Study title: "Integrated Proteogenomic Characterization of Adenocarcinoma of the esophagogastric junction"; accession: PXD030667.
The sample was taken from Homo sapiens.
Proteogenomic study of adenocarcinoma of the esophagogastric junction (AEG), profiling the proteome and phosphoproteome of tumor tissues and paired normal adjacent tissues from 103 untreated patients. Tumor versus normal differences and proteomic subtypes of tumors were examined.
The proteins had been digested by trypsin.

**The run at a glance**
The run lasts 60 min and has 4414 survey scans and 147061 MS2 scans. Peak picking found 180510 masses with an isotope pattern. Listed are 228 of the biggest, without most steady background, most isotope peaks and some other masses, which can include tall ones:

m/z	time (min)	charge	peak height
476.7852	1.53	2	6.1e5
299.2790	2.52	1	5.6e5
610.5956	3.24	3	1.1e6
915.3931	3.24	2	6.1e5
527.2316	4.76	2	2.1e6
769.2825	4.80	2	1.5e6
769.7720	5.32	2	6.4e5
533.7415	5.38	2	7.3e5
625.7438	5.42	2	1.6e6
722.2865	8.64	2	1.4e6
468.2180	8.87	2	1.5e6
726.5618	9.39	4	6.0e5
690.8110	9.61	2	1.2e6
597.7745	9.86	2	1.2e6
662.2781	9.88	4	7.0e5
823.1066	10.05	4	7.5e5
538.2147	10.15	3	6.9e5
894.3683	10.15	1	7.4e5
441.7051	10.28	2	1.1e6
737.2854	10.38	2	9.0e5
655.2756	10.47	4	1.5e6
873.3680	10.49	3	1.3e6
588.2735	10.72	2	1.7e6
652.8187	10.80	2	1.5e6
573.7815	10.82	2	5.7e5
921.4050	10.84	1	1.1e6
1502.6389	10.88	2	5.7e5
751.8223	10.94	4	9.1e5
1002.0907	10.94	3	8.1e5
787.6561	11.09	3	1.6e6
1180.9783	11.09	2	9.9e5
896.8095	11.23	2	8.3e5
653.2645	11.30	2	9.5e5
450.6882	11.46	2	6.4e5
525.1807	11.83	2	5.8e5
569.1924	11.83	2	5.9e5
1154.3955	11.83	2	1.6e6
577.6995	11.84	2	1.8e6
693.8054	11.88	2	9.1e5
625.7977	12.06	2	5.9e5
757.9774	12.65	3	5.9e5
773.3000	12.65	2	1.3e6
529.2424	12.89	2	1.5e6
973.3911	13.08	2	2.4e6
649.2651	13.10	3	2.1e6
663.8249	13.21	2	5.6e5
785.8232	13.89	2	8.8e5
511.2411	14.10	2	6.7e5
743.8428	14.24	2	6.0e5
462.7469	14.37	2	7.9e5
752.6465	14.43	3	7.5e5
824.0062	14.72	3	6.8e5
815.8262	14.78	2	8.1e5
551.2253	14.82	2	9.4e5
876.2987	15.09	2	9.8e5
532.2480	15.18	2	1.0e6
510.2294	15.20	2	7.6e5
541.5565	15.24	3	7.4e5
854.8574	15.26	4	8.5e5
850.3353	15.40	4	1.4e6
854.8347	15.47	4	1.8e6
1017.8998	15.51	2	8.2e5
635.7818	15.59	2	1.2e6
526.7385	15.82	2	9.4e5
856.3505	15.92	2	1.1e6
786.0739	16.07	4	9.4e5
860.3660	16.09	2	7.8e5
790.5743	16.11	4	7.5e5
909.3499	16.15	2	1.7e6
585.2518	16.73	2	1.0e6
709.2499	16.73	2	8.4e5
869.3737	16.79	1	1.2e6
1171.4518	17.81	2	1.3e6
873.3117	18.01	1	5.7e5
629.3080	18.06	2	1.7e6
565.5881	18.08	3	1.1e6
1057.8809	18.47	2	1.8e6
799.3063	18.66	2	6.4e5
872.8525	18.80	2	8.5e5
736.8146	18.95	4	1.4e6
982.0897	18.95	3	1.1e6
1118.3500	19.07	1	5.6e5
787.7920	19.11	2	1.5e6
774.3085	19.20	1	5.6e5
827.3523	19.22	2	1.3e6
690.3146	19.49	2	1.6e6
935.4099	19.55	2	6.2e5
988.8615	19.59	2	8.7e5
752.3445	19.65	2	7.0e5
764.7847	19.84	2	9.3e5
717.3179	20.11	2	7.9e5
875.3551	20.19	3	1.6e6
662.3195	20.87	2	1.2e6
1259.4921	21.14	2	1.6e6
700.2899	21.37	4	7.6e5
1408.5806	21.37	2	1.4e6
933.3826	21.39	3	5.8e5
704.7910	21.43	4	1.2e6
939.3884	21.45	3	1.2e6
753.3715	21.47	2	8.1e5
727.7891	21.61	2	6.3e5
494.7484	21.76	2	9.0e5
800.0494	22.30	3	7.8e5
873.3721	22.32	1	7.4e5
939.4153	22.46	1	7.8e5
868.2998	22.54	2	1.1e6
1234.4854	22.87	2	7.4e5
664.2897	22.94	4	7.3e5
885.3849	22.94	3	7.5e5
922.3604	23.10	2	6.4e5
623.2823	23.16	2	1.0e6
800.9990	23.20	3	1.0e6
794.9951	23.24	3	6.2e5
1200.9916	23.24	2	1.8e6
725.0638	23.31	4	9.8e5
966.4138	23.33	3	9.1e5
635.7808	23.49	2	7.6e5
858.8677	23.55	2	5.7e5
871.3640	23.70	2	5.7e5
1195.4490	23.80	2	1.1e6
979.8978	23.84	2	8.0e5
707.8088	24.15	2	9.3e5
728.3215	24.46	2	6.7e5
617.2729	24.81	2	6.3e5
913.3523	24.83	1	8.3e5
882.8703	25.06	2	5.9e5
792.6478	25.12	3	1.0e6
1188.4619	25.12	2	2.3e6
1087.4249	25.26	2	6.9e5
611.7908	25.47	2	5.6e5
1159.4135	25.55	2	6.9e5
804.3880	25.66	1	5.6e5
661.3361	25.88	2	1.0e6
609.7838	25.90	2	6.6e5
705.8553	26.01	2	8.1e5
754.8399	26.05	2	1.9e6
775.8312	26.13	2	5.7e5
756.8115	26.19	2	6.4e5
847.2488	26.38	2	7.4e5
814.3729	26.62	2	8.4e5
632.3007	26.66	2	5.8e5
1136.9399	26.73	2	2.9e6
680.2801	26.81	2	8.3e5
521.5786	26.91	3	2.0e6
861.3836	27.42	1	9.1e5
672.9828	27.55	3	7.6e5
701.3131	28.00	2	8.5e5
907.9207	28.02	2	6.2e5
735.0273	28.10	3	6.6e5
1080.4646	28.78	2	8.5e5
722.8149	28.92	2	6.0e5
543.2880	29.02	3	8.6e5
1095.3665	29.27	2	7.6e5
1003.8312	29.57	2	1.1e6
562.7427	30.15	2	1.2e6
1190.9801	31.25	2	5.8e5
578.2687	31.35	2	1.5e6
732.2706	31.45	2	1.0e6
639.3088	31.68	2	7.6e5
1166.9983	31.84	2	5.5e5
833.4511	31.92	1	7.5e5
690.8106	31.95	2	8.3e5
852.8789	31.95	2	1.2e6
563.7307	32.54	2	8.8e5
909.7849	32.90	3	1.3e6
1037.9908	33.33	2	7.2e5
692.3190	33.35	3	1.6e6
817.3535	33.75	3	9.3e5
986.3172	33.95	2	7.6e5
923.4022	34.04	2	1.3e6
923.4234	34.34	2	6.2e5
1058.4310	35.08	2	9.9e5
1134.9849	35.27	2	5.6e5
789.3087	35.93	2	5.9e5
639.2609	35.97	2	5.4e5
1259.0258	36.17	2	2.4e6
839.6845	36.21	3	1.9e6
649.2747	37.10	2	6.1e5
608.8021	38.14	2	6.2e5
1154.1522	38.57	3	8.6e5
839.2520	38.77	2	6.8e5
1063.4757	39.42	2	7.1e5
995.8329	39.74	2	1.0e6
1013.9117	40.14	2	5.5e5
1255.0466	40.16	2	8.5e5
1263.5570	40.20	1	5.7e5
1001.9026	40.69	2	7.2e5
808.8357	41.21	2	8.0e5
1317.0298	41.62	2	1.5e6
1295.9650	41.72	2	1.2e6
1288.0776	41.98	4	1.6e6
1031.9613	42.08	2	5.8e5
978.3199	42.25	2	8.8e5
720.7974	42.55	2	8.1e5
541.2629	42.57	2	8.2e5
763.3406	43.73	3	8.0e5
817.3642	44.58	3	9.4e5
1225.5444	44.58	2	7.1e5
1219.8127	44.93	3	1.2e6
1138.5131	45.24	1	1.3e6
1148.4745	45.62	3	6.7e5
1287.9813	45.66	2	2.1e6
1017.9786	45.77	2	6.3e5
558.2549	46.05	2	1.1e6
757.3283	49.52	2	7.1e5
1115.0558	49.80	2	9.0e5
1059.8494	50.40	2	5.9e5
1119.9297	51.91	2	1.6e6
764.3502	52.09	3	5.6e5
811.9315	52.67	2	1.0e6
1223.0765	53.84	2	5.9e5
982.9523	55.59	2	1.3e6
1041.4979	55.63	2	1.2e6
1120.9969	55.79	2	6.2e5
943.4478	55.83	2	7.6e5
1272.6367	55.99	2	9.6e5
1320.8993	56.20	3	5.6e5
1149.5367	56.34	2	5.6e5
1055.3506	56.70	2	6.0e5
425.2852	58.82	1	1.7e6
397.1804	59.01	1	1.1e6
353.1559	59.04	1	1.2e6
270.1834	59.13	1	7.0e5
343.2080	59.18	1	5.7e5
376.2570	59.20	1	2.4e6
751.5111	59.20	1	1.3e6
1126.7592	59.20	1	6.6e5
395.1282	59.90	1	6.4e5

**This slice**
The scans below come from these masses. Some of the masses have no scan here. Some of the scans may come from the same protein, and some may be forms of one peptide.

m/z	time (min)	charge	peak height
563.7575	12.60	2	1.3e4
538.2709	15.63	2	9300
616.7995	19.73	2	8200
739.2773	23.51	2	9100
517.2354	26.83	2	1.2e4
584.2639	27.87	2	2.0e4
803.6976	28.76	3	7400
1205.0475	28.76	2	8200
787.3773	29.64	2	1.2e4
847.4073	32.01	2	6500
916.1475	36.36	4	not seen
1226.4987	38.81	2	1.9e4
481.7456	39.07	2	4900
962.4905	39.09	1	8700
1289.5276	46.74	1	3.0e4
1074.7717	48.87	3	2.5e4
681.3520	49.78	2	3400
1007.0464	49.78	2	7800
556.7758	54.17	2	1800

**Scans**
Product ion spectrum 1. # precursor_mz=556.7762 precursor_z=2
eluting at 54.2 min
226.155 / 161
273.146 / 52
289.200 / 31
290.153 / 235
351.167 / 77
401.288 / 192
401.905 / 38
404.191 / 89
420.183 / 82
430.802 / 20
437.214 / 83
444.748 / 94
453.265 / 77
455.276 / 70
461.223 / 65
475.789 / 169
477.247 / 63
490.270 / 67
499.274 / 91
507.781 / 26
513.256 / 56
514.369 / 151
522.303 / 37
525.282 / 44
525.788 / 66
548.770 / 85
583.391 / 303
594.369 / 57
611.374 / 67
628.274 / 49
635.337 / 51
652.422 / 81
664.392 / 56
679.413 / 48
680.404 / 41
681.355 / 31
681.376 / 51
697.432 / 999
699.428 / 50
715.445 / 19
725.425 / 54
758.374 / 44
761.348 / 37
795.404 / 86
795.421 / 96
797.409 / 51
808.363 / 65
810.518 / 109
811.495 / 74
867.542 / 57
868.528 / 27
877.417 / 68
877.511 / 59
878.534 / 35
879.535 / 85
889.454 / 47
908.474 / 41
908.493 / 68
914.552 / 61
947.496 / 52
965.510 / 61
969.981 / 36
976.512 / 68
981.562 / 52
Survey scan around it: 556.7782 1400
Possible peptides:
1. M[+15.9949]GINS[+79.9663]ILLR, probability 99%
Source protein: Novel acetylcholine receptor chaperone (TMEM35A, Q53FP2)
Marked peaks: 290.153 [a3], 401.288 [y3], 514.369 [y4], 583.391 [y5-H3PO4], 681.376 [y5], 697.432 [y6-H3PO4], 795.421 [y6], 810.518 [y7-H3PO4], 867.542 [y8-H3PO4], 908.493 [y7], 947.496 [y8-H2O], 965.510 [y8]

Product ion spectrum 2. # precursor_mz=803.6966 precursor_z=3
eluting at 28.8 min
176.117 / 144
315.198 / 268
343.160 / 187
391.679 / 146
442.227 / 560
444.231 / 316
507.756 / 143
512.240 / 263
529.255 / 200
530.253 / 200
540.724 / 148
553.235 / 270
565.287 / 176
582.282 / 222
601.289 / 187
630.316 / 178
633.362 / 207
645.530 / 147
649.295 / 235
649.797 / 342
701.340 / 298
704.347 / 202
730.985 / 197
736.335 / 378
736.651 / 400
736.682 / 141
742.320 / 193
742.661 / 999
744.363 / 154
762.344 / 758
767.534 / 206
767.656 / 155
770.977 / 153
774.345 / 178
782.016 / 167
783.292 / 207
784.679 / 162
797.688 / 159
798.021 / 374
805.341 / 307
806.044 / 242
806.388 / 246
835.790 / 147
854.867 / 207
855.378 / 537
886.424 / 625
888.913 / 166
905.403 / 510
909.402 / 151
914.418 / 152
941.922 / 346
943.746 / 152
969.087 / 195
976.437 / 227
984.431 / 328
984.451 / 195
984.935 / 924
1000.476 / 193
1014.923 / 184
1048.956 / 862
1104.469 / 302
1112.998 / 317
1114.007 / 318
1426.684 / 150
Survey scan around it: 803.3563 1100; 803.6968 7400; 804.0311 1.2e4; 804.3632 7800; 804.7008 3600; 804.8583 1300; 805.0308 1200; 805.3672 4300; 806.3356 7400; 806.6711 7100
Possible peptides:
1. ALQESATGQPEPTSS[+79.9663]PDNKPFK, probability 65%
2. ALQESATGQPEPTS[+79.9663]SPDNKPFK, probability 20%
3. ALQESATGQPEPT[+79.9663]SSPDNKPFK, probability 5%
Source protein: Zinc finger homeobox protein 3 (ZFHX3, Q15911)
Marked peaks under the best match: 442.227 [b4], 512.240 [b5-NH3], 529.255 [b5], 582.282 [b6-H2O], 633.362 [y5], 649.295 [y11^2], 649.797 [y11^2 M+1], 701.340 [b7], 762.344 [y13^2], 797.688 [p-H2O^3], 798.021 [p-NH3^3], 854.867 [y15^2], 886.424 [b9], 905.403 [y16^2], 984.431 [y18^2], 1048.956 [y19^2], 1104.469 [y20-NH3^2], 1112.998 [y20^2]

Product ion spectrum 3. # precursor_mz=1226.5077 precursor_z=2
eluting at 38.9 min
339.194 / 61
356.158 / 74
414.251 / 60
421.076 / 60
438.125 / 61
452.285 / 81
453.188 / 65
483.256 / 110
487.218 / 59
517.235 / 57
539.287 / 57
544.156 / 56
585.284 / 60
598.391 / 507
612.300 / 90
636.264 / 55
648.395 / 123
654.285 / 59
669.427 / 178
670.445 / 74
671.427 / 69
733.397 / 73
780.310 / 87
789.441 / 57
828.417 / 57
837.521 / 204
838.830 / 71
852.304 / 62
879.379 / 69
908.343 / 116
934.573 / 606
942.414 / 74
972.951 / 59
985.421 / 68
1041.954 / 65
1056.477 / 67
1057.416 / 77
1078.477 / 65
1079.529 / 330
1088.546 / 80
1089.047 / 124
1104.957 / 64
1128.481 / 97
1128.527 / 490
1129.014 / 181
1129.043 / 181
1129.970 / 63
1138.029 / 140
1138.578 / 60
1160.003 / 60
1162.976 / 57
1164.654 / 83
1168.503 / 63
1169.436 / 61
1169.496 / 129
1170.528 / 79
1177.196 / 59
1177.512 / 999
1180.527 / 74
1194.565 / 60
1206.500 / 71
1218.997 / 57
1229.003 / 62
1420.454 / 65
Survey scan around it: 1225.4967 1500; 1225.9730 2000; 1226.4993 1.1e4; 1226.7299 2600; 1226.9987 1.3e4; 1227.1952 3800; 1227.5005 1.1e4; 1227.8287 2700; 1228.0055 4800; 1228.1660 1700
Possible peptides:
1. KRES[+79.9663]ES[+79.9663]ES[+79.9663]DETPPAAPQLIK, probability 50%
2. KRES[+79.9663]ESES[+79.9663]DET[+79.9663]PPAAPQLIK, probability 15%
3. KRES[+79.9663]ES[+79.9663]ESDET[+79.9663]PPAAPQLIK, probability 5%
4. KRESES[+79.9663]ES[+79.9663]DET[+79.9663]PPAAPQLIK, probability 5%
Source protein: H/ACA ribonucleoprotein complex subunit DKC1 (DKC1, O60832), if the peptide is right
Marked peaks under the best match: 414.251 [b3], 452.285 [internal PQLI], 598.391 [y5], 612.300 [b5-H3PO4], 669.427 [y6], 837.521 [y8], 908.343 [b7-H3PO4], 934.573 [y9], 1164.654 [y11], 1177.512 [p-H3PO4^2], 1420.454 [b11-H3PO4]

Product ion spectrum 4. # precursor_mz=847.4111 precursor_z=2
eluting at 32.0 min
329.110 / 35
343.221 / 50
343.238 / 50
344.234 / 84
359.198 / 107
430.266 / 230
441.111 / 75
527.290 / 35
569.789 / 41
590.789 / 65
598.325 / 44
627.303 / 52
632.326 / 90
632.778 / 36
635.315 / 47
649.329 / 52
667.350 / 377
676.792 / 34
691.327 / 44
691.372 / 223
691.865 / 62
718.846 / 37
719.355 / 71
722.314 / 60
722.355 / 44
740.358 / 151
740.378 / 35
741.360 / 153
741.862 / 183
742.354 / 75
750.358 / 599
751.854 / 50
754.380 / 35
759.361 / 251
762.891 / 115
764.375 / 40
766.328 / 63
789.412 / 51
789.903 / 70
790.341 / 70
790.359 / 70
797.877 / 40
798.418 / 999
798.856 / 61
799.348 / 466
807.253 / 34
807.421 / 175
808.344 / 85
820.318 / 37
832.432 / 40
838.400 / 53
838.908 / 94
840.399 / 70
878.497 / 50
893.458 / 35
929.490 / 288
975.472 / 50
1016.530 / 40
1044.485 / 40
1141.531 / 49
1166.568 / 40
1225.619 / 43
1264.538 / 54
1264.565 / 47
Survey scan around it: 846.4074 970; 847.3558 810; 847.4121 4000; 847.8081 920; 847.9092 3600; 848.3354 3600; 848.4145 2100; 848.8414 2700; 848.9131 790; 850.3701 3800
Possible peptides:
1. VDVGRAS[+79.9663]PLSSDSPVK, probability 99%
Source protein: C2 domain-containing protein 2 (C2CD2, Q9Y426)
Marked peaks: 343.238 [y3], 430.266 [y4], 527.290 [b5], 598.325 [b6], 627.303 [b13-H3PO4^2], 632.326 [y6], 632.778 [b12^2], 667.350 [b7-H3PO4], 691.372 [y14-H3PO4^2], 719.355 [y7], 740.358 [y14^2], 797.877 [y15^2], 798.418 [p-H3PO4^2], 832.432 [y8], 838.400 [p-H2O^2], 838.908 [p-NH3^2], 929.490 [y9], 975.472 [b9], 1044.485 [b10-H2O], 1166.568 [b12-H3PO4], 1264.565 [b12]

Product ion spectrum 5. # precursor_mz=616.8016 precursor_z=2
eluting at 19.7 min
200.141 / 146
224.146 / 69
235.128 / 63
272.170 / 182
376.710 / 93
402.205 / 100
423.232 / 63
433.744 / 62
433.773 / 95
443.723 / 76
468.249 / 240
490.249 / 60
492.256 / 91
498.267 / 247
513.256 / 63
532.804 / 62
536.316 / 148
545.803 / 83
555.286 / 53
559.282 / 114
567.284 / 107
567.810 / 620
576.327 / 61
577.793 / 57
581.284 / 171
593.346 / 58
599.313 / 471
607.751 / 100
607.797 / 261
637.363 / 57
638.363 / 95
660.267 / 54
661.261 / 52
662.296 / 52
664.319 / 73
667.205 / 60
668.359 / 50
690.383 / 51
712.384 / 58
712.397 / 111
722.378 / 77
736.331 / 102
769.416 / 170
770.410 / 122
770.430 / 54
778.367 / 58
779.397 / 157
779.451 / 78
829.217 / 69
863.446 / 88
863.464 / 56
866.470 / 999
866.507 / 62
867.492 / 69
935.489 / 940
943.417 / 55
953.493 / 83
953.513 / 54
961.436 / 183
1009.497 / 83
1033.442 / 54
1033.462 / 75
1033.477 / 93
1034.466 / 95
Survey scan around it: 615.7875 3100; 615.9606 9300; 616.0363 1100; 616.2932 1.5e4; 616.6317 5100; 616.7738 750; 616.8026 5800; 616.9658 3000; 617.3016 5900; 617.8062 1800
Possible peptides:
1. AKS[+79.9663]PGLTPEPR, probability 99%
Source protein: P-selectin glycoprotein ligand 1 (SELPLG, Q14242)
Marked peaks: 200.141 [b2], 272.170 [y2], 423.232 [b5-H3PO4], 433.744 [y8^2], 468.249 [y9-H3PO4^2], 498.267 [y4], 536.316 [b6-H3PO4], 567.810 [p-H3PO4^2], 581.284 [y10^2], 599.313 [y5], 607.797 [p-H2O^2], 637.363 [b7-H3PO4], 712.397 [y6], 769.416 [y7], 863.464 [b9-H3PO4], 866.470 [y8], 935.489 [y9-H3PO4], 943.417 [b9-H2O], 961.436 [b9], 1033.477 [y9]

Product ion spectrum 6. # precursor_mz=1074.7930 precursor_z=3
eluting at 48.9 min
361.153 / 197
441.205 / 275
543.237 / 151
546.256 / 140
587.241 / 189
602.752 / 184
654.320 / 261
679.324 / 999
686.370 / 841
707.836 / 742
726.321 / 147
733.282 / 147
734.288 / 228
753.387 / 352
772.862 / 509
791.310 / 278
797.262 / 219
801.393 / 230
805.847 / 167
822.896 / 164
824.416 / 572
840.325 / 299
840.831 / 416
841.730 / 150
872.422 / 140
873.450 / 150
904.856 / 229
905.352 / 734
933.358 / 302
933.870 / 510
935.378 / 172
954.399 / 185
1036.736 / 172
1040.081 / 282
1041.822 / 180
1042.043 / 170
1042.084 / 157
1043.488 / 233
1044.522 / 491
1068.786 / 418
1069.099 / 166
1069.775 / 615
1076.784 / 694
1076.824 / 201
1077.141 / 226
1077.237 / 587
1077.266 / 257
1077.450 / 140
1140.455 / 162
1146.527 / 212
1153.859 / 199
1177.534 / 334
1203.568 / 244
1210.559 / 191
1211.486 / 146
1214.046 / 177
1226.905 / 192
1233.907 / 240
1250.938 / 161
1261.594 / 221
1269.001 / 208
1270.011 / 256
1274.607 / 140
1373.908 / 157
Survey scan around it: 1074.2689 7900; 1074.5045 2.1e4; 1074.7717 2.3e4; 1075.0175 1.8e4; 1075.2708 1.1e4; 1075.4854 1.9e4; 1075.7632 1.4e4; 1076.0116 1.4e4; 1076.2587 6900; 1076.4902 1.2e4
Possible peptides:
1. RC[+57.0215]PS[+79.9663]TDPEEAIEDVEGPSETAADPEELAK, probability 60%
2. RC[+57.0215]PST[+79.9663]DPEEAIEDVEGPSETAADPEELAK, probability 30%
Source protein: Zinc finger homeobox protein 3 (ZFHX3, Q15911)
Marked peaks under the best match: 679.324 [y13^2], 686.370 [y6], 707.836 [y14^2], 733.282 [b12^2], 797.262 [b6], 801.393 [y7], 840.325 [b14^2], 840.831 [b14^2 M+1], 872.422 [y8], 904.856 [b15^2], 933.358 [b16^2], 1044.522 [y10], 1068.786 [p-H2O^3], 1069.099 [p-NH3^3], 1140.455 [b20^2], 1211.486 [b22^2], 1269.001 [b23^2]

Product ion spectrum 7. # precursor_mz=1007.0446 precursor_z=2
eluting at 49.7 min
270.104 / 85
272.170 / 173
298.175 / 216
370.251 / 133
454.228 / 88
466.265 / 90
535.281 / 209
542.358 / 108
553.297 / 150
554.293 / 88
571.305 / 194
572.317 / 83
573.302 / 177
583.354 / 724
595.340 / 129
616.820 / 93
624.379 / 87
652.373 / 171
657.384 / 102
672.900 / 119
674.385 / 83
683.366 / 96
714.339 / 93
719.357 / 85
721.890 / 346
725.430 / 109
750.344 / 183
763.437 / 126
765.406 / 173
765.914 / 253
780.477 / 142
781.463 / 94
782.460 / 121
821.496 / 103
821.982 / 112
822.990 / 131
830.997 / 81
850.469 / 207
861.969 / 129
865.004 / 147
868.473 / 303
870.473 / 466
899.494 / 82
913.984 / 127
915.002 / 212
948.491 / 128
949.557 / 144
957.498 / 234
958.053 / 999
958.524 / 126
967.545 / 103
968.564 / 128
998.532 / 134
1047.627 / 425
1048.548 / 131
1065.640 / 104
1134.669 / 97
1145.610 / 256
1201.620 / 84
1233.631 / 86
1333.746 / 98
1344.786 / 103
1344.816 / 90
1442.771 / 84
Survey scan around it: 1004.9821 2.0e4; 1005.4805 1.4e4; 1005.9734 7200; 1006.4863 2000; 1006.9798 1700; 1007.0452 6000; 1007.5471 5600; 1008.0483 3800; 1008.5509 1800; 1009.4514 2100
Possible peptides:
1. VSSPLSPLSPGIKS[+79.9663]PTIPR, probability 99%
Source protein: CTTNBP2 N-terminal-like protein (CTTNBP2NL, Q9P2B4)
Marked peaks: 272.170 [y2], 298.175 [internal SPL], 466.265 [b5-H2O], 553.297 [b6-H2O], 571.305 [b6], 573.302 [y10^2], 583.354 [y5], 595.340 [internal PLSPLS], 616.820 [y11^2], 624.379 [y12-H3PO4^2], 652.373 [y6-H3PO4], 672.900 [y13-H3PO4^2], 721.890 [y13^2], 750.344 [y6], 763.437 [b8-H2O], 765.406 [y14^2], 765.914 [b16-H3PO4^2], 780.477 [y7-H3PO4], 821.496 [y16-H3PO4^2], 850.469 [b9-H2O], 861.969 [y16-NH3^2], 865.004 [y17-H3PO4^2], 868.473 [b9], 870.473 [y16^2], 913.984 [y17^2], 948.491 [y18-H2O^2], 957.498 [y18^2], 958.053 [p-H3PO4^2], 998.532 [p-NH3^2], 1047.627 [y10-H3PO4], 1048.548 [y9], 1134.669 [y11-H3PO4], 1145.610 [y10], 1344.786 [y13-H3PO4], 1442.771 [y13]

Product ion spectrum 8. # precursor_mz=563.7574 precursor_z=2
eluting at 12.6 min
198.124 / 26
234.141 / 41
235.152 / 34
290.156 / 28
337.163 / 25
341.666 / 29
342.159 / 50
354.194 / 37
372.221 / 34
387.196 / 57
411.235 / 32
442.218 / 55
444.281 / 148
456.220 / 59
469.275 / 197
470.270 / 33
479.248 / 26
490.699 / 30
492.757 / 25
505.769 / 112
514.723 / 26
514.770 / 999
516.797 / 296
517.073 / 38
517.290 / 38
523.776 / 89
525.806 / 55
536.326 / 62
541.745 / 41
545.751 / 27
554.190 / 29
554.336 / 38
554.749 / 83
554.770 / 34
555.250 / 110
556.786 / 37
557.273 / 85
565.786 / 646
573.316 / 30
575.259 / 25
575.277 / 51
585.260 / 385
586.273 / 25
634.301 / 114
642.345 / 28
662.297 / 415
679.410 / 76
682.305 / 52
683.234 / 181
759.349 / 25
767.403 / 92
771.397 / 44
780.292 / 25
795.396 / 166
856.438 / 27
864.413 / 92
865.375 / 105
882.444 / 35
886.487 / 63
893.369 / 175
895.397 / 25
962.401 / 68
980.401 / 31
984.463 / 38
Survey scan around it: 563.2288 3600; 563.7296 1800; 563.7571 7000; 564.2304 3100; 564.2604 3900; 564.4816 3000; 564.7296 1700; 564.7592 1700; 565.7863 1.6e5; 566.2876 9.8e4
Possible peptides:
1. TRES[+79.9663]EPLSK, probability 95%
Source protein: Monocarboxylate transporter 2 (SLC16A7, O60669)
Marked peaks: 234.141 [y2], 341.666 [b6-H3PO4^2], 387.196 [b3], 444.281 [y4], 456.220 [b4-H3PO4], 490.699 [b8^2], 514.770 [p-H3PO4^2], 554.190 [b4], 554.749 [p-H2O^2], 555.250 [p-NH3^2], 573.316 [y5], 585.260 [b5-H3PO4], 642.345 [y6-H3PO4], 682.305 [b6-H3PO4], 683.234 [b5], 771.397 [y7-H3PO4], 780.292 [b6], 795.396 [b7-H3PO4], 865.375 [a7], 882.444 [b8-H3PO4], 893.369 [b7], 962.401 [b8-H2O], 980.401 [b8]

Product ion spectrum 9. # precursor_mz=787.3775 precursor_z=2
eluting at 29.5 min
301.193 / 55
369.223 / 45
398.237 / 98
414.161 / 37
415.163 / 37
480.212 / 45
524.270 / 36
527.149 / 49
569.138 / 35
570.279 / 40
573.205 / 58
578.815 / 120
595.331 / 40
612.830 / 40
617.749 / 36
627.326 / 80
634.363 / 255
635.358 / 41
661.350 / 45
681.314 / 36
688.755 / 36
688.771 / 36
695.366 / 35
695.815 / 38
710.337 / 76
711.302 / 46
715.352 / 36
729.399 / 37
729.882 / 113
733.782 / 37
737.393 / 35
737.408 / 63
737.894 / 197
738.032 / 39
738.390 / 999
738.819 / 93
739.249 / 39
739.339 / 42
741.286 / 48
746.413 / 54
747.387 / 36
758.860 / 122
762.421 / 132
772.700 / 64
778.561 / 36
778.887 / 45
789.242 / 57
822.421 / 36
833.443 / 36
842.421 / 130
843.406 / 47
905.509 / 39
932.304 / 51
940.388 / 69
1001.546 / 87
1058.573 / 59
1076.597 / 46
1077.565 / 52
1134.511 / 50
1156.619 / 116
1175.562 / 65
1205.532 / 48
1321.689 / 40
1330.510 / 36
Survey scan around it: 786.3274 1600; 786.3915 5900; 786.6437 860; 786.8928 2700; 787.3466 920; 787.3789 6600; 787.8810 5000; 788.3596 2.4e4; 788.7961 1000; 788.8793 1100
Possible peptides:
1. GPPS[+79.9663]PGPAAQPPAPPR, probability 99%
Source protein: Selenoprotein N (SELENON, Q9NZV5)
Marked peaks: 369.223 [y3], 573.205 [b6], 612.830 [y13-H3PO4^2], 634.363 [y6], 661.350 [y14-H3PO4^2], 710.337 [y14^2], 738.390 [p-H3PO4^2], 741.286 [b8], 758.860 [y15^2], 762.421 [y7], 842.421 [b10-H3PO4], 940.388 [b10], 1001.546 [y10], 1058.573 [y11], 1205.532 [b13], 1321.689 [y14-H3PO4]

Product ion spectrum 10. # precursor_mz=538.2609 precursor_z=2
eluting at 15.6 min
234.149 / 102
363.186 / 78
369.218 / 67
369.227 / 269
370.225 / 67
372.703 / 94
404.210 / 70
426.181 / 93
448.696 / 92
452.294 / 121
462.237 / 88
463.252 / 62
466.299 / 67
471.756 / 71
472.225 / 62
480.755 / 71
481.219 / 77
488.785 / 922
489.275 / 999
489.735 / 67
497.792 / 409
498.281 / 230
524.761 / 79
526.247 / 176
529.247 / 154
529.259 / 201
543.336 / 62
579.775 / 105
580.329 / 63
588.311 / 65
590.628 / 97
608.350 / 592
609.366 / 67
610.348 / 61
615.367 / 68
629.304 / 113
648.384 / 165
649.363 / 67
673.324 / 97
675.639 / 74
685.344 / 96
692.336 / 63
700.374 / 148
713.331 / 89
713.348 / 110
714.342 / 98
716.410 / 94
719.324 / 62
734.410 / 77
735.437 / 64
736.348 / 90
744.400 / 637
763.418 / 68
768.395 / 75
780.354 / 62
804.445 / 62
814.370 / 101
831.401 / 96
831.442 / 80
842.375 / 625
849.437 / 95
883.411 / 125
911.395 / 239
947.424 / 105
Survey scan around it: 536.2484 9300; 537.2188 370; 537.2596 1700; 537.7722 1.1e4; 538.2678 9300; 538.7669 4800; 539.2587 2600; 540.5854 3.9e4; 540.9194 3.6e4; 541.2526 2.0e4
Possible peptides:
1. VRT[+79.9663]IYESK, probability 99%
Source protein: H/ACA ribonucleoprotein complex subunit DKC1 (DKC1, O60832)
Marked peaks: 363.186 [y3], 372.703 [b6-H3PO4^2], 452.294 [b4-H3PO4], 489.275 [p-H3PO4^2], 526.247 [y4], 529.259 [p-H2O^2], 615.367 [b5-H3PO4], 713.331 [b5], 744.400 [b6-H3PO4], 831.442 [b7-H3PO4], 842.375 [b6], 911.395 [b7-H2O]

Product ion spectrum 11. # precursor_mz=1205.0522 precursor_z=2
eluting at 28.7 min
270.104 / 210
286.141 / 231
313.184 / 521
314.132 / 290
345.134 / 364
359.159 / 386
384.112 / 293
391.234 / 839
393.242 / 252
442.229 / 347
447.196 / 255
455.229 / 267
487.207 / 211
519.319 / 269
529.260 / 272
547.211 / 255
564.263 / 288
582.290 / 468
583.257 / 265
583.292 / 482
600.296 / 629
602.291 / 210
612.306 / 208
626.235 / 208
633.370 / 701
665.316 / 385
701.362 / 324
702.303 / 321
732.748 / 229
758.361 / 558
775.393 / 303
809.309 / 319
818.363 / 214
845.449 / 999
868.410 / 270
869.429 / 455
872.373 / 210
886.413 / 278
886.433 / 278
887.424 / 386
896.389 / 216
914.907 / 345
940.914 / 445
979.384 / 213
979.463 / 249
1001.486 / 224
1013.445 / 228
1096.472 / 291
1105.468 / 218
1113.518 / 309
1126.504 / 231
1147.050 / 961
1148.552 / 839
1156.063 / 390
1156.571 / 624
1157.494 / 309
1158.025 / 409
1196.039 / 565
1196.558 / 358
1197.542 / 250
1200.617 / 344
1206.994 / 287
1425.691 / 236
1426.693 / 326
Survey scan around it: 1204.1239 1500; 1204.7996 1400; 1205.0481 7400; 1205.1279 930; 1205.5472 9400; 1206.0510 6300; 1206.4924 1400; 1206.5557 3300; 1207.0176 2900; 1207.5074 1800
Possible peptides:
1. ALQESATGQPEPTSS[+79.9663]PDNKPFK, probability 85%
2. ALQESATGQPEPTS[+79.9663]SPDNKPFK, probability 5%
Source protein: Zinc finger homeobox protein 3 (ZFHX3, Q15911)
Marked peaks under the best match: 286.141 [internal PTS], 313.184 [b3], 391.234 [y3], 442.229 [b4], 519.319 [y4], 529.260 [b5], 582.290 [b6-H2O], 600.296 [b6], 633.370 [y5], 758.361 [b8], 845.449 [y7], 868.410 [b9-H2O], 886.433 [b9], 896.389 [y16-H2O^2], 940.914 [y17^2], 1001.486 [y9-H3PO4], 1156.063 [p-H3PO4^2], 1156.571 [p-H3PO4^2 M+1], 1196.039 [p-H2O^2], 1196.558 [p-NH3^2], 1425.691 [y13-H3PO4], 1426.693 [y13-H3PO4 M+1]

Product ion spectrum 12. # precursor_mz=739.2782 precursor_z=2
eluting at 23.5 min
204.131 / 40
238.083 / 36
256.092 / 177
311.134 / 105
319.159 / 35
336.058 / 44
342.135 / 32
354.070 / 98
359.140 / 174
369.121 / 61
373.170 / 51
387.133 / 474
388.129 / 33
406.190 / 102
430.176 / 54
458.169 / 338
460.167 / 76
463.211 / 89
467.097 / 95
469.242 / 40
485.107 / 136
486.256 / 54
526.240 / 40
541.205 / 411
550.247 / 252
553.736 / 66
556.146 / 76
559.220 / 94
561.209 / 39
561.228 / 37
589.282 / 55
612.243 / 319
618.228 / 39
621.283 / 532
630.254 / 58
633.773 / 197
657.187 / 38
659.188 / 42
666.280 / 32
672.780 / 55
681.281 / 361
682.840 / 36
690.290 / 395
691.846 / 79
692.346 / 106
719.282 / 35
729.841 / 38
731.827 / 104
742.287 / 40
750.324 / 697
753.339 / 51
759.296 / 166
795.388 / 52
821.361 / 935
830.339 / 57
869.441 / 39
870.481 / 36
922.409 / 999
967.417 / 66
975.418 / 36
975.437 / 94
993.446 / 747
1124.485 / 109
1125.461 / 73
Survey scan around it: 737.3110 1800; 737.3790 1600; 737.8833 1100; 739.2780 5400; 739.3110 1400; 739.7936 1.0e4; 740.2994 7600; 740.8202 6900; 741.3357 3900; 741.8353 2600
Possible peptides:
1. [+42.0106]-S[+79.9663]GSMATAEASGSDGK, probability 80%
2. [+42.0106]-SGS[+79.9663]MATAEASGSDGK, probability 15%
Source protein: Cytochrome b5 type B (CYB5B, O43169)
Marked peaks under the best match: 204.131 [y2], 256.092 [b3-H3PO4], 319.159 [y3], 336.058 [b3-H2O], 354.070 [b3], 373.170 [internal ATAE], 387.133 [b4-H3PO4], 406.190 [y4], 458.169 [b5-H3PO4], 463.211 [y5], 467.097 [b4-H2O], 485.107 [b4], 550.247 [y6], 553.736 [y12-H2O^2], 556.146 [b5], 559.220 [b6-H3PO4], 621.283 [y7], 630.254 [b7-H3PO4], 657.187 [b6], 690.290 [p-H3PO4^2], 750.324 [y8], 759.296 [b8-H3PO4], 821.361 [y9], 830.339 [b9-H3PO4], 922.409 [y10], 975.437 [y11-H2O], 993.446 [y11], 1124.485 [y12]

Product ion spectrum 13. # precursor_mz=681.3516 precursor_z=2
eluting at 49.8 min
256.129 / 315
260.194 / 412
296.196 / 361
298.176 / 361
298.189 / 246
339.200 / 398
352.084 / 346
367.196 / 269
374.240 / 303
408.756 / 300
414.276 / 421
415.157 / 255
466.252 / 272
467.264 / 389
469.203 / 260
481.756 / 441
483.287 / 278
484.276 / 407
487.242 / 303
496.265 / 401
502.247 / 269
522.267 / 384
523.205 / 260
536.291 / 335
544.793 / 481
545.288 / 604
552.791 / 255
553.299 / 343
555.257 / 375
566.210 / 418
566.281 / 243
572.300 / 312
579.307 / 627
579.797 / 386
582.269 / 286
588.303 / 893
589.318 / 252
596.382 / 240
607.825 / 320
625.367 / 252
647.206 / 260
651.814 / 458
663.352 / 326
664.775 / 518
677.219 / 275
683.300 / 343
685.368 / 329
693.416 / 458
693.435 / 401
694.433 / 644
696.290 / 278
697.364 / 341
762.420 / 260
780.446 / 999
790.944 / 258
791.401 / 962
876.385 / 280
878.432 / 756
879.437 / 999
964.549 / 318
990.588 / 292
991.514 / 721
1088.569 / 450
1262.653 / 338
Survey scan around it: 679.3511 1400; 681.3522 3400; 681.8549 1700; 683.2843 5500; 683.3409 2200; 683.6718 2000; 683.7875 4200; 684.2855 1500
Compared with scan 7, this peptide measures about 651.39 Da lighter. Shifted by that mass, divided by the ion's charge: scan 7's y13 to 791.401 (y7 here), y16^2 to 544.793 (y10^2 here), y17^2 to 588.303 (y11^2 here).
Possible peptides:
1. VSSPLSPLS[+79.9663]PGIK, probability 99%
Source protein: CTTNBP2 N-terminal-like protein (CTTNBP2NL, Q9P2B4)
Marked peaks: 256.129 [b3-H2O], 260.194 [y2], 298.176 [internal SPL], 414.276 [y4], 483.287 [y5-H3PO4], 484.276 [b5], 496.265 [y9^2], 544.793 [y10^2], 553.299 [b6-H2O], 579.307 [y11-H2O^2], 579.797 [y11-NH3^2], 588.303 [y11^2], 596.382 [y6-H3PO4], 693.435 [y7-H3PO4], 780.446 [y8-H3PO4], 791.401 [y7], 878.432 [y8], 990.588 [y10-H3PO4], 991.514 [y9], 1088.569 [y10], 1262.653 [y12]

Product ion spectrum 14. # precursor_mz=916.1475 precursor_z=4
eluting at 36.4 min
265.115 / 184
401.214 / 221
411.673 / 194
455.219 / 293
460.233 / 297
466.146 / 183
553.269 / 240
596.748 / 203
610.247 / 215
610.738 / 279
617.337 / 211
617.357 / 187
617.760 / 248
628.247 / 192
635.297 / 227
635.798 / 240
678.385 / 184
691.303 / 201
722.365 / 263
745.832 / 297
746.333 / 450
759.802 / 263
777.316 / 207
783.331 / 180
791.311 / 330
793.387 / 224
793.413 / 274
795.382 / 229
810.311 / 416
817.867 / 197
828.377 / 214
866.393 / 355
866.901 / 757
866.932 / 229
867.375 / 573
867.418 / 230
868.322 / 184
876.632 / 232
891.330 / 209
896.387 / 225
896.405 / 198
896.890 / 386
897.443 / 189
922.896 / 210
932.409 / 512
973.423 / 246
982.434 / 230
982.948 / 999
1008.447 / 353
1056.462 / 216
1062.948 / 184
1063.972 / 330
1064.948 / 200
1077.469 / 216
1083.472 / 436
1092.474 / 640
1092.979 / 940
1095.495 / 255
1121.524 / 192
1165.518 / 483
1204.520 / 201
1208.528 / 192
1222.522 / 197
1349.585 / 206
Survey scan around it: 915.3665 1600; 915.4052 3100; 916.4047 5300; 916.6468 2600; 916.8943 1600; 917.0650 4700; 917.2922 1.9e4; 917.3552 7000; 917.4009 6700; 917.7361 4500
Possible peptides:
1. TSLS[+79.9663]QDHDAALMQGYTASVDSTHQEDAPSHPER, probability 35%
2. TS[+79.9663]LSQDHDAALMQGYTASVDSTHQEDAPSHPER, probability 35%
3. T[+79.9663]SLSQDHDAALMQGYTASVDSTHQEDAPSHPER, probability 20%
Source protein: C2 domain-containing protein 2 (C2CD2, Q9Y426)
Marked peaks under the best match: 401.214 [y3], 610.247 [b11^2], 722.365 [y6], 745.832 [y13^2], 746.333 [y13^2 M+1], 759.802 [b14-NH3^2], 793.387 [y7], 896.405 [y16^2], 922.896 [y17-H2O^2], 973.423 [y18-H2O^2], 982.434 [y18^2], 1008.447 [b10-H3PO4], 1063.972 [y19^2], 1083.472 [y20-H2O^2], 1092.474 [y20^2], 1092.979 [y20^2 M+1], 1121.524 [b11-H3PO4], 1165.518 [y10], 1349.585 [y25^2]

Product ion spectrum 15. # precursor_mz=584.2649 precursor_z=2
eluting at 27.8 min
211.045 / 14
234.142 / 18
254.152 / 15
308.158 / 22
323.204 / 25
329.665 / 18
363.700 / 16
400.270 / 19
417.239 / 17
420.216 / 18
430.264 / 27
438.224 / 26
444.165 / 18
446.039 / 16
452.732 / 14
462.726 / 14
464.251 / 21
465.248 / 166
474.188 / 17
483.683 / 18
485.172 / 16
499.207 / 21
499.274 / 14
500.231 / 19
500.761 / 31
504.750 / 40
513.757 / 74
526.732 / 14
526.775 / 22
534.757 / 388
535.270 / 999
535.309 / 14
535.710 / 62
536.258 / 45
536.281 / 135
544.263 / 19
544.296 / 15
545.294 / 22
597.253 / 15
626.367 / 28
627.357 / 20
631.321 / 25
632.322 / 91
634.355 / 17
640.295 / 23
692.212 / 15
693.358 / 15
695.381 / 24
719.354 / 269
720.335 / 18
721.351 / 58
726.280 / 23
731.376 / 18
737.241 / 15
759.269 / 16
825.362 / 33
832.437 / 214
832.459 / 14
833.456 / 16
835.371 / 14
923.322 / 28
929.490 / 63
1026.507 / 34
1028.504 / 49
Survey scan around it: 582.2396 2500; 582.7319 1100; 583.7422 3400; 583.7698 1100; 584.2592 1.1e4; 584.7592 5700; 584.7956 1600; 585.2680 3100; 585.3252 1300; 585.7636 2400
Relative to scan 4, this peptide measures about 526.29 Da lighter. The peaks in common include scan 4's y4, y6, y7, y8 and y9.
Possible peptides:
1. AS[+79.9663]PLSSDSPVK, probability 99%
Source protein: C2 domain-containing protein 2 (C2CD2, Q9Y426)
Marked peaks: 211.045 [a2], 430.264 [y4], 465.248 [y9^2], 500.231 [internal PLSSD], 545.294 [y5], 632.322 [y6], 640.295 [b7-H3PO4], 719.354 [y7], 832.437 [y8], 929.490 [y9]

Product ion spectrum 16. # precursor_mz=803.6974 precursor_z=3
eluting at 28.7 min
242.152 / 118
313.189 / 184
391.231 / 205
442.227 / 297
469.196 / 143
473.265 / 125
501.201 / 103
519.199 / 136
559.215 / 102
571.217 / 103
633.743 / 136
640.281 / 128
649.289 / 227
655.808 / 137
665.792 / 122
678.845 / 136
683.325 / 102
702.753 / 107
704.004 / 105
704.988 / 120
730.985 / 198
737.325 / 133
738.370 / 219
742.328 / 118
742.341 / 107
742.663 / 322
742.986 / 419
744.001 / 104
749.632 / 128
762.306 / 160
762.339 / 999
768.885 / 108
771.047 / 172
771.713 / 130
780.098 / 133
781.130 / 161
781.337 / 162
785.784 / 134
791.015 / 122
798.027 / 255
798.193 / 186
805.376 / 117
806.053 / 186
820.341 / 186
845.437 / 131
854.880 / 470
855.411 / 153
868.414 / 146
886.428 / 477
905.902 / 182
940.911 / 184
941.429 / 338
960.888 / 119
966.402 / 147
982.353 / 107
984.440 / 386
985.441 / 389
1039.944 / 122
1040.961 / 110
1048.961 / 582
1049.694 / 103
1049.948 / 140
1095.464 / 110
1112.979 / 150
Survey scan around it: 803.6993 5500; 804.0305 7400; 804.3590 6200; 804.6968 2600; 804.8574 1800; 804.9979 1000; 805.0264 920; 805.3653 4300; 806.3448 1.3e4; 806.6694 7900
Same neutral mass as scan 11, in a different charge state and at about the same time. Recurring here: that scan's b3, b4, b9, y3, y7 and y17^2.
Possible peptides:
1. ALQESATGQPEPTSS[+79.9663]PDNKPFK, probability 65%
2. ALQESATGQPEPTS[+79.9663]SPDNKPFK, probability 15%
3. ALQESATGQPEPT[+79.9663]SSPDNKPFK, probability 5%
Source protein: Zinc finger homeobox protein 3 (ZFHX3, Q15911)
Marked peaks under the best match: 313.189 [b3], 391.231 [y3], 442.227 [b4], 640.281 [y11-H2O^2], 649.289 [y11^2], 683.325 [b7-H2O], 742.328 [y20^3], 762.339 [y13^2], 771.047 [p-H3PO4^3], 798.027 [p-NH3^3], 845.437 [y7], 854.880 [y15^2], 868.414 [b9-H2O], 886.428 [b9], 940.911 [y17^2], 984.440 [y18^2], 1039.944 [y19-H2O^2], 1048.961 [y19^2], 1049.948 [b20-NH3^2], 1112.979 [y20^2]

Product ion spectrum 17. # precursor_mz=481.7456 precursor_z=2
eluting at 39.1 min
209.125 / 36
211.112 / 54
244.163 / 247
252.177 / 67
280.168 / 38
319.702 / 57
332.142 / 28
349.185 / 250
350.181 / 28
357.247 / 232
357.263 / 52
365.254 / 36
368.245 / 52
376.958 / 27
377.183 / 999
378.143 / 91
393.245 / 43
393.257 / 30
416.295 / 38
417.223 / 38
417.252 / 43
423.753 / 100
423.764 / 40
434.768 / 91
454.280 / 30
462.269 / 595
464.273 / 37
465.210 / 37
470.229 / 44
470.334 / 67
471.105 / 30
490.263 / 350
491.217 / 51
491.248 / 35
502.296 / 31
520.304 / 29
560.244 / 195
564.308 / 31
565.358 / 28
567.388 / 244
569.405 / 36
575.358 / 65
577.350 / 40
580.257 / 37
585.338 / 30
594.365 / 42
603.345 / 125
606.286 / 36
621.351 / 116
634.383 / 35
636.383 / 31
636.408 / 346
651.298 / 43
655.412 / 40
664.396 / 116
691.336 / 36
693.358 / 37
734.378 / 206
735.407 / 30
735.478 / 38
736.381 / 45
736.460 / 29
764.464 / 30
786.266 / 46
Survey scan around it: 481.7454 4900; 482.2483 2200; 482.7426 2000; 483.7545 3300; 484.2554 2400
Possible peptides:
1. EVS[+79.9663]PLLPK, probability 99%
Source protein: Zinc finger homeobox protein 3 (ZFHX3, Q15911)
Marked peaks: 211.112 [b2-H2O], 244.163 [y2], 357.247 [y3], 368.245 [y7-H3PO4^2], 417.223 [y7^2], 470.334 [y4], 567.388 [y5], 621.351 [b6-H3PO4], 636.408 [y6-H3PO4], 734.378 [y6], 735.478 [y7-H3PO4]

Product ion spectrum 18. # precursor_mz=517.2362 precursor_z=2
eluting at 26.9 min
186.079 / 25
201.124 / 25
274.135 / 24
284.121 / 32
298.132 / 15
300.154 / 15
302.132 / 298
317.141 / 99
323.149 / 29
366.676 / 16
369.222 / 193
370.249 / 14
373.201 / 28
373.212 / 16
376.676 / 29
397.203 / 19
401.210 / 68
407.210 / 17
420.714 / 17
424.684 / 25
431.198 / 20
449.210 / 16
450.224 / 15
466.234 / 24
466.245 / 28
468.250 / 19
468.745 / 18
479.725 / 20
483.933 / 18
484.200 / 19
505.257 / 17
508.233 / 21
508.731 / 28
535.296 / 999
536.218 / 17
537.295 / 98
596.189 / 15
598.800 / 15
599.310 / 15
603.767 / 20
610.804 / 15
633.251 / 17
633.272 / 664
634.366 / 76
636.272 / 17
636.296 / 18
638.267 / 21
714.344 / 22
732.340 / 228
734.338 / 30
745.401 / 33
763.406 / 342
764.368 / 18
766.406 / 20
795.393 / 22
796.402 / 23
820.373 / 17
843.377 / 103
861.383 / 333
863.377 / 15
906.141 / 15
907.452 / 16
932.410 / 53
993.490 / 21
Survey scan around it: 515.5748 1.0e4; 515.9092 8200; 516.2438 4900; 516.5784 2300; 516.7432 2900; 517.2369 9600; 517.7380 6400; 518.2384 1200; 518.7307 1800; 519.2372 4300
Possible peptides:
1. S[+79.9663]PGLTPEPR, probability 55%
Source protein: P-selectin glycoprotein ligand 1 (SELPLG, Q14242), if the peptide is right
Marked peaks: 401.210 [y3], 468.250 [p-H3PO4^2], 508.233 [p-H2O^2], 508.731 [p-NH3^2], 535.296 [b6-H3PO4], 536.218 [b5], 599.310 [y5], 633.272 [b6]

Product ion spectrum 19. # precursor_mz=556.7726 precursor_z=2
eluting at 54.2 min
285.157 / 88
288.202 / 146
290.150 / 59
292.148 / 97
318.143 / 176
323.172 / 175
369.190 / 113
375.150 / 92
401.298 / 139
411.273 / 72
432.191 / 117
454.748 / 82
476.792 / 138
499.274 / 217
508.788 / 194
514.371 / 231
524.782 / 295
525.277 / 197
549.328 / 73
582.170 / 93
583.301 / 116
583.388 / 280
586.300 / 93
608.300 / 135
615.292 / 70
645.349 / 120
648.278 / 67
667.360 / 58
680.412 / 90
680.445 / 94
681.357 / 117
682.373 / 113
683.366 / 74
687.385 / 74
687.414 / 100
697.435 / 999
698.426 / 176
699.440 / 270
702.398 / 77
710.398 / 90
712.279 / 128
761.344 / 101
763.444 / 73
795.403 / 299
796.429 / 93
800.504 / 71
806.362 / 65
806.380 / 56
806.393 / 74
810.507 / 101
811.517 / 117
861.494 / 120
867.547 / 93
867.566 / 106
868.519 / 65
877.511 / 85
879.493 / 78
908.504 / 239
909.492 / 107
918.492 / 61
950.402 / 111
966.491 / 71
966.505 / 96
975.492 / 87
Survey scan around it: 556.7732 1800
The same precursor as scan 1 and at about the same time. Shared peaks include scan 1's y4, y6 and y7.
Possible peptides:
1. M[+15.9949]GINS[+79.9663]ILLR, probability 99%
Source protein: Novel acetylcholine receptor chaperone (TMEM35A, Q53FP2)
Marked peaks: 285.157 [internal GIN], 288.202 [y2], 290.150 [a3], 318.143 [b3], 432.191 [b4], 454.748 [y7^2], 514.371 [y4], 524.782 [p-CH4SO^2], 582.170 [b5-NH3], 583.388 [y5-H3PO4], 648.278 [b6-CH4SO], 681.357 [y5], 697.435 [y6-H3PO4], 712.279 [b6], 795.403 [y6], 810.507 [y7-H3PO4], 867.547 [y8-H3PO4], 908.504 [y7]

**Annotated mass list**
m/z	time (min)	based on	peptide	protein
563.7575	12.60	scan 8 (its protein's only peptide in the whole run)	TRES[+79.9663]EPLSK	SLC16A7 (rests on one peptide)
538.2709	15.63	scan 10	VRT[+79.9663]IYESK	DKC1
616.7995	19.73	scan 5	AKS[+79.9663]PGLTPEPR	SELPLG
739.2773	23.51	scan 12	[+42.0106]-S[+79.9663]GSMATAEASGSDGK (site uncertain)	CYB5B
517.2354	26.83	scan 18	S[+79.9663]PGLTPEPR (uncertain)	SELPLG, if the peptide is right
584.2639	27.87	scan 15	AS[+79.9663]PLSSDSPVK	C2CD2
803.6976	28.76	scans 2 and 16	ALQESATGQPEPTSS[+79.9663]PDNKPFK (site uncertain)	ZFHX3
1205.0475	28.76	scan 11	ALQESATGQPEPTSS[+79.9663]PDNKPFK (site uncertain)	ZFHX3
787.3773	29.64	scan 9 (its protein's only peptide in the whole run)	GPPS[+79.9663]PGPAAQPPAPPR	SELENON (rests on one peptide)
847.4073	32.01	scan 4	VDVGRAS[+79.9663]PLSSDSPVK	C2CD2
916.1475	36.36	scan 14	TSLS[+79.9663]QDHDAALMQGYTASVDSTHQEDAPSHPER (site uncertain)	C2CD2
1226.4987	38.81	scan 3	KRES[+79.9663]ES[+79.9663]ES[+79.9663]DETPPAAPQLIK (only a guess)	DKC1, if the peptide is right
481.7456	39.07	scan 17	EVS[+79.9663]PLLPK	ZFHX3
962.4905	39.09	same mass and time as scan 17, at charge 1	EVS[+79.9663]PLLPK	ZFHX3
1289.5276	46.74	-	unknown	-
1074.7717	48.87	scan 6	RC[+57.0215]PS[+79.9663]TDPEEAIEDVEGPSETAADPEELAK (site uncertain)	ZFHX3
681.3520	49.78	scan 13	VSSPLSPLS[+79.9663]PGIK	CTTNBP2NL
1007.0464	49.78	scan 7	VSSPLSPLSPGIKS[+79.9663]PTIPR	CTTNBP2NL
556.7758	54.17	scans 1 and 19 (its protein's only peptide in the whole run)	M[+15.9949]GINS[+79.9663]ILLR	TMEM35A (rests on one peptide)

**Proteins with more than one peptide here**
- Scans 2, 6, 11, 16 and 17: 3 peptides of Zinc finger homeobox protein 3 (ZFHX3, Q15911). These scans cover residues 1143-1171, 1576-1597 and 3430-3437 of its 3703 residues.
- Scans 4, 14 and 15: 3 peptides of C2 domain-containing protein 2 (C2CD2, Q9Y426). These scans cover residues 429-444 and 521-553 of its 696 residues.
- Scans 7 and 13: 2 peptides of CTTNBP2 N-terminal-like protein (CTTNBP2NL, Q9P2B4). These scans cover residues 555-573 of its 639 residues.